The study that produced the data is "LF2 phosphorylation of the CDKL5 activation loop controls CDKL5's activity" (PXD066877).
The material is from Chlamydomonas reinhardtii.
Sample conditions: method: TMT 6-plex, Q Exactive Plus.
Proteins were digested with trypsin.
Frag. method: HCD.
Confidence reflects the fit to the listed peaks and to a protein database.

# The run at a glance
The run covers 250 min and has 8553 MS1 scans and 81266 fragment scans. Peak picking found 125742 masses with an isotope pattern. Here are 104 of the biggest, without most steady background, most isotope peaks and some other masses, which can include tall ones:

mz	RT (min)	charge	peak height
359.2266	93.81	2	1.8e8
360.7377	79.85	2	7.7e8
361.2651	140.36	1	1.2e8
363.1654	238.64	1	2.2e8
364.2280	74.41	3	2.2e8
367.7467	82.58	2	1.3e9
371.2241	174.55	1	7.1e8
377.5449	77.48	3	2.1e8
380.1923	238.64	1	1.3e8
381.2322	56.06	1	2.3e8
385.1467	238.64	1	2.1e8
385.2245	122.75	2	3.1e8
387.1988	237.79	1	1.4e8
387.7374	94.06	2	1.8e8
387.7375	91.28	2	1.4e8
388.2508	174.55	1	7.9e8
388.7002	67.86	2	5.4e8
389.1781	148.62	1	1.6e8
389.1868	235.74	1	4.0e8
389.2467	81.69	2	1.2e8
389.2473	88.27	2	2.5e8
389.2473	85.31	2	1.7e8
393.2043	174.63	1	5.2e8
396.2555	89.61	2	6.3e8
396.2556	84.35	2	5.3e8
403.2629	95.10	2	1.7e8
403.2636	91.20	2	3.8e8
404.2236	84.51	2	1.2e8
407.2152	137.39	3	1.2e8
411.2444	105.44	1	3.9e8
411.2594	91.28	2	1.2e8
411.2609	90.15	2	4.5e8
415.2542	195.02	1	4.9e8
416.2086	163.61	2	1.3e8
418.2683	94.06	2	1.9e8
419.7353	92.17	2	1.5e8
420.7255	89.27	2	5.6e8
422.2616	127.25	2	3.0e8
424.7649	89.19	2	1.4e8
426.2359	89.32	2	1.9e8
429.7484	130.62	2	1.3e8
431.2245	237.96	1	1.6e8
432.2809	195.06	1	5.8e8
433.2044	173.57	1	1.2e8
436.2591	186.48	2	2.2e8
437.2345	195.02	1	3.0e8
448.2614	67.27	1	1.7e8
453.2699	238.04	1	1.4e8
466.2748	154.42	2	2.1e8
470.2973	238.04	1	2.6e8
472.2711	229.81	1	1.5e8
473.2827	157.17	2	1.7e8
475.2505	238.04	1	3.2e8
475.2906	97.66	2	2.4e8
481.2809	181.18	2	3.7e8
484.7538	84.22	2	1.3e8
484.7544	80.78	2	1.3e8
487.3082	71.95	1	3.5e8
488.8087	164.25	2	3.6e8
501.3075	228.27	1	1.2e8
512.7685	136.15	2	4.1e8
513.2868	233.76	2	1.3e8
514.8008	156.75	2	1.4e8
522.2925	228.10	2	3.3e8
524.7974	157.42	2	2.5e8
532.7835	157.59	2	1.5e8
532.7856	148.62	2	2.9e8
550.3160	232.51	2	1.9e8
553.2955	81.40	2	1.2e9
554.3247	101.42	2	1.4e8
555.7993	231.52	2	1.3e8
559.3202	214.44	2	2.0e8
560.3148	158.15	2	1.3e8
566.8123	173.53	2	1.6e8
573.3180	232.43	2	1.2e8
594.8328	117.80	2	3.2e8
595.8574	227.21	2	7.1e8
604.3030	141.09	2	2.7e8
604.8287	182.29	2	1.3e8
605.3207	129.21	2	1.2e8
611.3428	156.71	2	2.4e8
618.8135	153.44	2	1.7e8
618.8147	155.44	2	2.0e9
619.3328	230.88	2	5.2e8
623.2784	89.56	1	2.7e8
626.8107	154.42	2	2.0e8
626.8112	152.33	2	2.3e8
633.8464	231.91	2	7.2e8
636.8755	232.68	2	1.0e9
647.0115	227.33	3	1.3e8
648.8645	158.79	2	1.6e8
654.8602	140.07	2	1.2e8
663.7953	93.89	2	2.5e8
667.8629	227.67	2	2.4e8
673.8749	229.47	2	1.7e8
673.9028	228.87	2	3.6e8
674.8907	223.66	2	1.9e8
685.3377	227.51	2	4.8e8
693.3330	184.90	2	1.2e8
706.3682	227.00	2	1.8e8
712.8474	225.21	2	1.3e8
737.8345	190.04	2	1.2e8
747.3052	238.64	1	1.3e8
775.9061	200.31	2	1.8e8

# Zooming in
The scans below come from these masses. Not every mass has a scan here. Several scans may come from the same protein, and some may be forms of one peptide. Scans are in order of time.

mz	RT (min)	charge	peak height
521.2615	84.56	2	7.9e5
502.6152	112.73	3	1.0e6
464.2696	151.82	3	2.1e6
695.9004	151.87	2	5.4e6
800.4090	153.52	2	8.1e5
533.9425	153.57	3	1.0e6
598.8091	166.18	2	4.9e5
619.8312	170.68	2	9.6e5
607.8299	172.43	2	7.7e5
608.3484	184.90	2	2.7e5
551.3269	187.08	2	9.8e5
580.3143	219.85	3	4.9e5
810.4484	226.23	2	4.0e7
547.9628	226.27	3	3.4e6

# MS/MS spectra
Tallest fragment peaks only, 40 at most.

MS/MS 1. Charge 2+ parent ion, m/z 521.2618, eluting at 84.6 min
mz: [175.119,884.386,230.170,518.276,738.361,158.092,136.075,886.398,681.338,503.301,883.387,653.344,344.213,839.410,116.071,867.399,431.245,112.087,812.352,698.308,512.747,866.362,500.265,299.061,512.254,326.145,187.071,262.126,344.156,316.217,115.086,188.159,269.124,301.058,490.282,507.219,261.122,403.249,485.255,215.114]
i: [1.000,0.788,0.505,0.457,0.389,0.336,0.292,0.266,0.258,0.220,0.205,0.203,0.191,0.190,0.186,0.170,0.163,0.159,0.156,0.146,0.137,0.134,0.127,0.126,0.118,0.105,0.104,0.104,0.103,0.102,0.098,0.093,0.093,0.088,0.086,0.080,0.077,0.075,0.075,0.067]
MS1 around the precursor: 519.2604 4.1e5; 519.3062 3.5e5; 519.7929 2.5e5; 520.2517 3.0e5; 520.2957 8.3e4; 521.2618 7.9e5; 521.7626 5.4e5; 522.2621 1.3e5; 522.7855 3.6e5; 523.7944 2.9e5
Peak labels:
- 175.119: y1
- 698.308: y6
- 344.213: b1
- 431.245: b2
- 518.276: b3
- 681.338: b4
- 738.361: b5
- 867.399: b6
- 158.092: y1-NH3
- 344.156: y3-NH3
- 507.219: y4-NH3
- 500.265: b3-H2O
- 316.217: a1
- 403.249: a2
- 490.282: a3
- 653.344: a4
- 839.410: a6
- 512.254: prec-H2O 2+
- 512.747: prec-NH3 2+
- 187.071: int. GE
- 112.087: R-NH3 immonium
- 136.075: Y immonium
- 230.170: whole tag
First choice: [TMT6plex]-NSSYGER
Match confidence: near certain
Other candidates: none
From: Protein kinase domain-containing protein (CHLRE_02g113600v5, A0A2K3E377)

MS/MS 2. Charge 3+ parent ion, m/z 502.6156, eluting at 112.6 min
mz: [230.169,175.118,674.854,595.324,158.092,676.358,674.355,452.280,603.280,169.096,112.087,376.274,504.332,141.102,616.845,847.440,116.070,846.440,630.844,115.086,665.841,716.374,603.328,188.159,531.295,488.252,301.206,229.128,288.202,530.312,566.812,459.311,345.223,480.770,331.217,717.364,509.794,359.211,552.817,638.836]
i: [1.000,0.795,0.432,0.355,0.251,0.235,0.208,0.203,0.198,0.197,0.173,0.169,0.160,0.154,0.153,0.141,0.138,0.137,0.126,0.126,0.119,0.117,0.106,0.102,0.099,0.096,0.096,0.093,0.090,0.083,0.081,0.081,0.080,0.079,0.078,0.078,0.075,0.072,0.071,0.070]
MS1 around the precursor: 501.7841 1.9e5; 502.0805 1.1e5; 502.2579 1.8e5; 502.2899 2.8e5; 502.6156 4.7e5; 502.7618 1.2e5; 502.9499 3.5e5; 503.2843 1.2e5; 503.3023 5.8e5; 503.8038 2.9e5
Peak labels:
- 175.118: y1
- 452.280: y7 2+
- 509.794: y8 2+
- 359.211: b1
- 488.252: b2
- 603.280: b3
- 480.770: b4 2+
- 531.295: b5 2+
- 566.812: b6 2+
- 595.324: b7 2+
- 630.844: b8 2+
- 158.092: y1-NH3
- 229.128: y2-NH3
- 331.217: a1
- 112.087: R-NH3 immonium
- 230.169: whole tag
First choice: [TMT6plex]-EEDK[TMT6plex]TAGAAR
Match confidence: near certain
Other candidates: none
From: Obg-like ATPase 1 (CHLRE_02g083600v5, A8I882)

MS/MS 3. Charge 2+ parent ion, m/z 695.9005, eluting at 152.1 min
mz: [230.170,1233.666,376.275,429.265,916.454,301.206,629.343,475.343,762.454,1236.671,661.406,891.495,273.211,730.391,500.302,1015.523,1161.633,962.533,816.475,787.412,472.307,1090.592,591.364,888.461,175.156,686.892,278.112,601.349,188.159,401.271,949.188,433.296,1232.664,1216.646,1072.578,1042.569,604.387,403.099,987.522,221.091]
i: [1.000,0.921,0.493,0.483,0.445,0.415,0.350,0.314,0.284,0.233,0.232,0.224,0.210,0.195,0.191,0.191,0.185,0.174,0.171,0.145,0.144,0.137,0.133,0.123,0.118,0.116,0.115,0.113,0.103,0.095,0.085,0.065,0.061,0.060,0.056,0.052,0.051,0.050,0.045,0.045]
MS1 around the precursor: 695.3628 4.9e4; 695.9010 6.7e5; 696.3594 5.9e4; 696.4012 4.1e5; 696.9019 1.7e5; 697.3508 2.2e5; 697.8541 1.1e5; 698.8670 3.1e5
Peak labels:
- 376.275: y1
- 475.343: y2
- 604.387: y3
- 661.406: y4
- 762.454: y5
- 891.495: y6
- 962.533: y7
- 1090.592: y8
- 301.206: b1
- 429.265: b2
- 500.302: b3
- 629.343: b4
- 730.391: b5
- 787.412: b6
- 916.454: b7
- 1015.523: b8
- 1072.578: y8-H2O
- 273.211: a1
- 401.271: a2
- 472.307: a3
- 601.349: a4
- 888.461: a7
- 987.522: a8
- 686.892: prec-H2O 2+
- 230.170: whole tag
First choice: [TMT6plex]-AQAETGEVK[TMT6plex]
Match confidence: near certain
Other candidates: none
From: Ribulose bisphosphate carboxylase large chain (rbcL, P00877)

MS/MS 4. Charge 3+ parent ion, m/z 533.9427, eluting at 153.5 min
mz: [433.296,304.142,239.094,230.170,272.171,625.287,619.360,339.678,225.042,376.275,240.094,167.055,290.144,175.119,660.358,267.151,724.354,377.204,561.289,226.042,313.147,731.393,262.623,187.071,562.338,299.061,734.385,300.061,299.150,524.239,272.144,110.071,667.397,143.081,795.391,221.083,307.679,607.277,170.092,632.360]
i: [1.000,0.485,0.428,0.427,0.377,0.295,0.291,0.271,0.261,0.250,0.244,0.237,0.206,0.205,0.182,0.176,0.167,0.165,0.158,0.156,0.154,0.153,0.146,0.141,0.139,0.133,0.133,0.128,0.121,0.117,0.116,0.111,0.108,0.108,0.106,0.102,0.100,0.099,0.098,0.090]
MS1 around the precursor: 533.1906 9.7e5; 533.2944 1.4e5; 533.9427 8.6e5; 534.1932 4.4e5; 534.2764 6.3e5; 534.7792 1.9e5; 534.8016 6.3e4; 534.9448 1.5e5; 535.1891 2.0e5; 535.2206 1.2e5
Peak labels:
- 376.275: y1
- 433.296: y2
- 562.338: y3
- 619.360: y4
- 734.385: y5
- 377.204: b1
- 524.239: b2
- 625.287: b3
- 724.354: b4
- 795.391: b5
- 561.289: b3-CH4SO
- 607.277: b3-H2O
- 660.358: b4-CH4SO
- 731.393: b5-CH4SO
- 230.170: whole tag
First choice: [TMT6plex]-M[Oxidation]M[Oxidation]TVAADGEGK[TMT6plex]
Match confidence: near certain
Other candidates: none
From: Dynein regulatory complex protein 8 (DRC8, A8J3A0)

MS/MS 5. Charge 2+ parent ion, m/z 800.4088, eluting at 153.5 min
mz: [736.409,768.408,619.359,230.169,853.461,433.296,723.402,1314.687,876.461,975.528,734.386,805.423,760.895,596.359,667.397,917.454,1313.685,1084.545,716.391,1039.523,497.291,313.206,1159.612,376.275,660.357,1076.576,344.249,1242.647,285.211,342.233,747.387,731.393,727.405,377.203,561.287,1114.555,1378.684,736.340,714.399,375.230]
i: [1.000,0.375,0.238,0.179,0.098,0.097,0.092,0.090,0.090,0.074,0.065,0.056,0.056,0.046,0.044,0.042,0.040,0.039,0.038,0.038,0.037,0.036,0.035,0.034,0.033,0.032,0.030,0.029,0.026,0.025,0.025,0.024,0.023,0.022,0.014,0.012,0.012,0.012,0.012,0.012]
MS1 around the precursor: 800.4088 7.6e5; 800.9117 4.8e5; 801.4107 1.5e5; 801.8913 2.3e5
Same neutral mass as scan 4, in a different charge state and at about the same time. Recurring here: scan 4's b1, y1, y2, y4 and y5.
Peak labels:
- 376.275: y1
- 433.296: y2
- 619.359: y4
- 734.386: y5
- 805.423: y6
- 876.461: y7
- 975.528: y8
- 1076.576: y9
- 377.203: b1
- 1159.612: y10-CH4SO
- 561.287: b3-CH4SO
- 660.357: b4-CH4SO
- 731.393: b5-CH4SO
- 917.454: b7-CH4SO
- 768.408: prec-CH4SO 2+
- 230.169: whole tag
First choice: [TMT6plex]-M[Oxidation]M[Oxidation]TVAADGEGK[TMT6plex]
Match confidence: near certain
Other candidates: none
From: Dynein regulatory complex protein 8 (DRC8, A8J3A0)

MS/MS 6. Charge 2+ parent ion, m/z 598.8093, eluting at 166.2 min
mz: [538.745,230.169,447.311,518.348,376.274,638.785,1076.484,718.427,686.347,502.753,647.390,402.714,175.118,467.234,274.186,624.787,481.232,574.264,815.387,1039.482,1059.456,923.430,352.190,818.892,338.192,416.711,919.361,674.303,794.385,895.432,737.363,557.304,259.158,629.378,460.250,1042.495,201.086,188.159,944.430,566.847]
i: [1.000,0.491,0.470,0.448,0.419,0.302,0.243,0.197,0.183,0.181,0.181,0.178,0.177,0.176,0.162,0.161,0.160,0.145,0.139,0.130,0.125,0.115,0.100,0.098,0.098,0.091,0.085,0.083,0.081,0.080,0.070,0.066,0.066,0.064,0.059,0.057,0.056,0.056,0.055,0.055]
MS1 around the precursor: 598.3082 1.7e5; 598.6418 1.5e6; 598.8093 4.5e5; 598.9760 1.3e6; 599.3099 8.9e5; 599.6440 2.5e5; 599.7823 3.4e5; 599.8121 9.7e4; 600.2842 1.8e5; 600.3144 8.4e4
Peak labels:
- 175.118: y1
- 274.186: y2
- 460.250: y4
- 737.363: b5
- 794.385: b6
- 923.430: b7
- 895.432: a7
- 230.169: whole tag
First choice: [TMT6plex]-GSSFEGEVR
Match confidence: likely
Other candidates: none
From: RING-type domain-containing protein (CHLRE_02g105800v5, A0A2K3E2M8), if the peptide is right
Probably mixed in: [TMT6plex]-MRGEEEDAEAAK[TMT6plex], charge 3, m/z 598.64; its peaks: y1 376.274, y2 447.311, y3 518.348, y4 647.390, y5 718.427, b7 1076.484

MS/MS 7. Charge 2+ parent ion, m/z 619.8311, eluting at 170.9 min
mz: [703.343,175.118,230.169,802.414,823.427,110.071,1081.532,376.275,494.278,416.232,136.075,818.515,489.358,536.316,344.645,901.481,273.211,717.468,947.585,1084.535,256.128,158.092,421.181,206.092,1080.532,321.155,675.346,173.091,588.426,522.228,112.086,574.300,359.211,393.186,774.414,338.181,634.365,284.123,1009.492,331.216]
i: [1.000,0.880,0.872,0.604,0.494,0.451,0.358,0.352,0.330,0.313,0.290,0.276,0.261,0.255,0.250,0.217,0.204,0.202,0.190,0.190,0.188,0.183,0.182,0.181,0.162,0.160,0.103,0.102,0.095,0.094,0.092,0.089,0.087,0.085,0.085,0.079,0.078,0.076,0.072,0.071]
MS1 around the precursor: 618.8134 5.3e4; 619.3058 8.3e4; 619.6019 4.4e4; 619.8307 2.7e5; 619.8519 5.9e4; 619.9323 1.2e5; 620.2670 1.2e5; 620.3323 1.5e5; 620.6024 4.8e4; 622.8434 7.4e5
Peak labels:
- 175.118: y1
- 338.181: y2
- 536.316: y4
- 823.427: y7
- 416.232: b2
- 574.300: b4
- 703.343: b5
- 802.414: b6
- 901.481: b7
- 158.092: y1-NH3
- 321.155: y2-NH3
- 273.211: a1
- 675.346: a5
- 774.414: a6
- 112.086: R-NH3 immonium
- 136.075: Y immonium
- 230.169: whole tag
First choice: [TMT6plex]-ADTGEVVYR
Match confidence: near certain
Other candidates: none
From: Bardet-Biedl syndrome 2 protein homolog (CHLRE_06g257250v5, A0A2K3DMF6)

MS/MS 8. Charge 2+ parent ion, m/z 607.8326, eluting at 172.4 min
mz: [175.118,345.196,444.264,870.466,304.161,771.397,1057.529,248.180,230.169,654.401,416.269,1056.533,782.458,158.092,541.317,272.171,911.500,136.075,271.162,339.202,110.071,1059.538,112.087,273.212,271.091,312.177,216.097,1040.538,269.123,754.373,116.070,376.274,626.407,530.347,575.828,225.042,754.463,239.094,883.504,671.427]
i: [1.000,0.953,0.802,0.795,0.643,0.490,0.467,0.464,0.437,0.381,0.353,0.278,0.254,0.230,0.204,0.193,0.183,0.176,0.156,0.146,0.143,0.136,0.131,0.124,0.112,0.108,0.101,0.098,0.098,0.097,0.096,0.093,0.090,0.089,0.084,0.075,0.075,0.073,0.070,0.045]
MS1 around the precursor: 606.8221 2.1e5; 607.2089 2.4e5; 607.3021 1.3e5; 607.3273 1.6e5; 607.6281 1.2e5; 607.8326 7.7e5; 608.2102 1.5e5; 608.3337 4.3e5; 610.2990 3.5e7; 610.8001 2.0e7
Peak labels:
- 175.118: y1
- 304.161: y2
- 771.397: y6
- 870.466: y7
- 345.196: b1
- 444.264: b2
- 541.317: b3
- 654.401: b4
- 782.458: b5
- 911.500: b6
- 1040.538: b7
- 158.092: y1-NH3
- 754.373: y6-NH3
- 416.269: a2
- 626.407: a4
- 754.463: a5
- 883.504: a6
- 339.202: int. PLQ
- 112.087: R-NH3 immonium
- 230.169: whole tag
First choice: [TMT6plex]-DVPLQEER
Match confidence: near certain
Other candidates: none
From: Queuosine 5'-phosphate N-glycosylase/hydrolase (CHLRE_07g344150v5, A0A2K3DKT0)

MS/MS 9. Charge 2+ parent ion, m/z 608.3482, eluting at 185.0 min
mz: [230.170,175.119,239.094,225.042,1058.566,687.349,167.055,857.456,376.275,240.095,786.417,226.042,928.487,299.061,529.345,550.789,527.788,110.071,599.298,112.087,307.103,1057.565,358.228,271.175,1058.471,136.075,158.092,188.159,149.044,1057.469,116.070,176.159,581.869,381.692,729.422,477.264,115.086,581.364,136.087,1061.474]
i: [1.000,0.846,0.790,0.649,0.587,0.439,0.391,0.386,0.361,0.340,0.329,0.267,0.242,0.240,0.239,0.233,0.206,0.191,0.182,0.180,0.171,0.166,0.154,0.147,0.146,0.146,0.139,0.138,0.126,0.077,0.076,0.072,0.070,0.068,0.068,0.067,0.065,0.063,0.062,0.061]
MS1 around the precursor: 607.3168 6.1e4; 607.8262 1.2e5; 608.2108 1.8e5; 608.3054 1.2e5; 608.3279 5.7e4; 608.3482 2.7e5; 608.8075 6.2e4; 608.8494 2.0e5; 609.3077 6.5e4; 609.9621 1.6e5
Peak labels:
- 175.119: y1
- 529.345: y5
- 729.422: y7
- 358.228: b1
- 687.349: b4
- 786.417: b5
- 857.456: b6
- 928.487: b7
- 158.092: y1-NH3
- 271.175: y2-NH3
- 112.087: R-NH3 immonium
- 230.170: whole tag
First choice: [TMT6plex]-QEAEVAALR
Match confidence: near certain
Other candidates: none
From: Insulin-degrading enzyme (CHLRE_09g386113v5, A0A2K3DCD4)

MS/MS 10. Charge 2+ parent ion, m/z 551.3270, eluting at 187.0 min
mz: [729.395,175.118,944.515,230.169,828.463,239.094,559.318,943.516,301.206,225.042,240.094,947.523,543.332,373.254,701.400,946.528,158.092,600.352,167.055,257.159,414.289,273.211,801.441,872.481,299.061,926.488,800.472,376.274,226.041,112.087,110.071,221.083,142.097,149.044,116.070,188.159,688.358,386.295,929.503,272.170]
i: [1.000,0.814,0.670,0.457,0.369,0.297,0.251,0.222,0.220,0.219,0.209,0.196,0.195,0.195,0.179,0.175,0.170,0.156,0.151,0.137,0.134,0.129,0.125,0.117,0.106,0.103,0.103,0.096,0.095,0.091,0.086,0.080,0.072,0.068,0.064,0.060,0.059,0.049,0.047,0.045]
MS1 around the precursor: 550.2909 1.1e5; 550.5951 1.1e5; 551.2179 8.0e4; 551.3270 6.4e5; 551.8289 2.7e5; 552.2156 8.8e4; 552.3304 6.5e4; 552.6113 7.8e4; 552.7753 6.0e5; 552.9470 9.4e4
Peak labels:
- 175.118: y1
- 373.254: y3
- 559.318: y5
- 688.358: y6
- 801.441: y7
- 301.206: b1
- 414.289: b2
- 543.332: b3
- 600.352: b4
- 729.395: b5
- 828.463: b6
- 158.092: y1-NH3
- 257.159: y2-NH3
- 273.211: a1
- 386.295: a2
- 701.400: a5
- 800.472: a6
- 112.087: R-NH3 immonium
- 230.169: whole tag
First choice: [TMT6plex]-ALEGEVVR
Match confidence: near certain
Other candidates: none
From: AP complex subunit sigma (CHLRE_07g330950v5, A8IH35)

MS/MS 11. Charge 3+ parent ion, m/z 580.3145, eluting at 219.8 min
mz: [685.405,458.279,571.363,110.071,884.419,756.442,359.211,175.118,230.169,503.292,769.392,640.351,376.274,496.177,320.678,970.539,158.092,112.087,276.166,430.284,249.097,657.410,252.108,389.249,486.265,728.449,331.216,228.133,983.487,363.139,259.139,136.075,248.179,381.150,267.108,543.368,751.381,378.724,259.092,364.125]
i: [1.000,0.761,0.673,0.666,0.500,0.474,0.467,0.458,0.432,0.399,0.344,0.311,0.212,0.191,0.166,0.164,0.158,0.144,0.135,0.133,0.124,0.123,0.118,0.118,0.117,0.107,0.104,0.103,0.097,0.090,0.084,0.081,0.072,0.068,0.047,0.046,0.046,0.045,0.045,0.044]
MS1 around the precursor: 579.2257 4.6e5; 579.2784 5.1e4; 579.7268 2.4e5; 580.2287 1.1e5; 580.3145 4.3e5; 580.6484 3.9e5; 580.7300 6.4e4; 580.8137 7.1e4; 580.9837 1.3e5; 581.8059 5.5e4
Peak labels:
- 175.118: y1
- 276.166: y2
- 389.249: y3
- 503.292: y4
- 640.351: y5
- 320.678: y5 2+
- 769.392: y6
- 884.419: y7
- 983.487: y8
- 359.211: b1
- 458.279: b2
- 571.363: b3
- 685.405: b4
- 756.442: b5
- 970.539: b7
- 158.092: y1-NH3
- 259.139: y2-NH3
- 486.265: y4-NH3
- 751.381: y6-H2O
- 331.216: a1
- 430.284: a2
- 543.368: a3
- 657.410: a4
- 728.449: a5
- 228.133: int. LN
- 249.097: int. EH-H2O
- 252.108: int. HN
- 267.108: int. EH
- 363.139: int. EHN-H2O
- 381.150: int. EHN
- 496.177: int. DEHN
- 110.071: H immonium
- 112.087: R-NH3 immonium
- 230.169: whole tag
First choice: [TMT6plex]-EVLNAVDEHNITR
Match confidence: near certain
Other candidates: none
From: Bardet-Biedl syndrome 2 protein homolog (CHLRE_06g257250v5, A0A2K3DMF6)

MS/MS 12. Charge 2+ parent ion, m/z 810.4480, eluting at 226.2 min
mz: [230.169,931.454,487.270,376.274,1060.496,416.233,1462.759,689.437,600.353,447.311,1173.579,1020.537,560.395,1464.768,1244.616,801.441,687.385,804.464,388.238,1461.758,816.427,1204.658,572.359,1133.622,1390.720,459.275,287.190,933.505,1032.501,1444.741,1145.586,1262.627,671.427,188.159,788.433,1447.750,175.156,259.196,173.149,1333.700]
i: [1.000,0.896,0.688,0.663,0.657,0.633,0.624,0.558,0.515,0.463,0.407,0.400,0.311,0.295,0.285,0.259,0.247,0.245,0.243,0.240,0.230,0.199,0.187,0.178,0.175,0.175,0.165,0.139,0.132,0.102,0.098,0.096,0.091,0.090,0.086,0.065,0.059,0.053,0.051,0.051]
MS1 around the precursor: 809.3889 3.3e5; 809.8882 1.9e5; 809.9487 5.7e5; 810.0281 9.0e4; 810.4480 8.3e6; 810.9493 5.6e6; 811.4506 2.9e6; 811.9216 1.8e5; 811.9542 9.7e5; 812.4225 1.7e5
Peak labels:
- 376.274: y1
- 447.311: y2
- 560.395: y3
- 689.437: y4
- 804.464: y5
- 933.505: y6
- 1020.537: y7
- 1133.622: y8
- 1204.658: y9
- 1333.700: y10
- 287.190: b1
- 416.233: b2
- 487.270: b3
- 600.353: b4
- 687.385: b5
- 816.427: b6
- 931.454: b7
- 1060.496: b8
- 1173.579: b9
- 1244.616: b10
- 671.427: y4-H2O
- 259.196: a1
- 388.238: a2
- 459.275: a3
- 572.359: a4
- 788.433: a6
- 1032.501: a8
- 1145.586: a9
- 801.441: prec-H2O 2+
- 230.169: whole tag
First choice: [TMT6plex]-GEALSEDELAK[TMT6plex]
Match confidence: near certain
Other candidates: none
From: Dynein regulatory complex protein 8 (DRC8, A8J3A0)

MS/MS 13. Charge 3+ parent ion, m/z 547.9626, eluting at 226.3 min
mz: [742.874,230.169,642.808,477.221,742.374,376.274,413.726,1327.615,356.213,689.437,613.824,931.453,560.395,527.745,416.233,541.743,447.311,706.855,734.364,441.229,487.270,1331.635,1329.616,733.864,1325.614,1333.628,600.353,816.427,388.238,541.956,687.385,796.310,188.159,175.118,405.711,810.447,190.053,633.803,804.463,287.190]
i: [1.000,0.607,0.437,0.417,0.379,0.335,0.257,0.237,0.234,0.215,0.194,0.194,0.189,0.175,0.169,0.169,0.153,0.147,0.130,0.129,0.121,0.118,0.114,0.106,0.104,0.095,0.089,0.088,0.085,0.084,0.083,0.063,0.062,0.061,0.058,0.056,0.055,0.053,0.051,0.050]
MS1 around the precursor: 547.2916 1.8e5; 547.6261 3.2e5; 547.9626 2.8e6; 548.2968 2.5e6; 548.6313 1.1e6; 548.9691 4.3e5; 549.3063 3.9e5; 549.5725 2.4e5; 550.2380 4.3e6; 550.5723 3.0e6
Relative to scan 12, the neutral mass is about 21.98 Da heavier. Shared peaks include scan 12's b3, b4, b5, b6, y1, y2, y3 and y4.
Peak labels:
- 376.274: y1
- 447.311: y2
- 560.395: y3
- 689.437: y4
- 413.726: y5 2+
- 613.824: y9 2+
- 287.190: b1
- 416.233: b2
- 487.270: b3
- 600.353: b4
- 687.385: b5
- 816.427: b6
- 388.238: a2
- 541.956: prec-H2O 3+
- 230.169: whole tag
First choice: [TMT6plex]-GEALSEDELAK[TMT6plex] plus a sodium ion in place of a proton (+21.982 Da), site not determined
Match confidence: very likely
Other candidates: none
From: Dynein regulatory complex protein 8 (DRC8, A8J3A0)

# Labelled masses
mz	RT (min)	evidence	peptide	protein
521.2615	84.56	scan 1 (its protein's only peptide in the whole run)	[TMT6plex]-NSSYGER	Protein kinase domain-containing protein (A0A2K3E377) (rests on one peptide)
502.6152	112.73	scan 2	[TMT6plex]-EEDK[TMT6plex]TAGAAR	Obg-like ATPase 1 (A8I882)
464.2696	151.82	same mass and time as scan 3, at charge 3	[TMT6plex]-AQAETGEVK[TMT6plex]	rbcL
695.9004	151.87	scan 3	[TMT6plex]-AQAETGEVK[TMT6plex]	rbcL
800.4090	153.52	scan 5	[TMT6plex]-M[Oxidation]M[Oxidation]TVAADGEGK[TMT6plex]	DRC8
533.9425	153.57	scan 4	[TMT6plex]-M[Oxidation]M[Oxidation]TVAADGEGK[TMT6plex]	DRC8
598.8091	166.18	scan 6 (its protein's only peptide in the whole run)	[TMT6plex]-GSSFEGEVR (uncertain)	RING-type domain-containing protein (A0A2K3E2M8), if the peptide is right (rests on one peptide)
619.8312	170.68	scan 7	[TMT6plex]-ADTGEVVYR	Bardet-Biedl syndrome 2 protein homolog (A0A2K3DMF6)
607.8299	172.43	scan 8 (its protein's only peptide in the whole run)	[TMT6plex]-DVPLQEER	Queuosine 5'-phosphate N-glycosylase/hydrolase (A0A2K3DKT0) (rests on one peptide)
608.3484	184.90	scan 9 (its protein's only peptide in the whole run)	[TMT6plex]-QEAEVAALR	Insulin-degrading enzyme (A0A2K3DCD4) (rests on one peptide)
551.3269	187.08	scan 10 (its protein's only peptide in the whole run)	[TMT6plex]-ALEGEVVR	AP complex subunit sigma (A8IH35) (rests on one peptide)
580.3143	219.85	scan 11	[TMT6plex]-EVLNAVDEHNITR	Bardet-Biedl syndrome 2 protein homolog (A0A2K3DMF6)
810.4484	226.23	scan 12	[TMT6plex]-GEALSEDELAK[TMT6plex]	DRC8
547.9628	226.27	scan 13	[TMT6plex]-GEALSEDELAK[TMT6plex] plus a sodium ion in place of a proton (+21.982 Da), site not determined	DRC8

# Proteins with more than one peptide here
- Scans 4, 5, 12 and 13: 2 peptides of Dynein regulatory complex protein 8 (DRC8, A8J3A0). These scans cover residues 128-149 of its 166 residues.
- Scans 7 and 11: 2 peptides of Bardet-Biedl syndrome 2 protein homolog (CHLRE_06g257250v5, A0A2K3DMF6). These scans cover residues 262-270 and 582-594 of its 708 residues.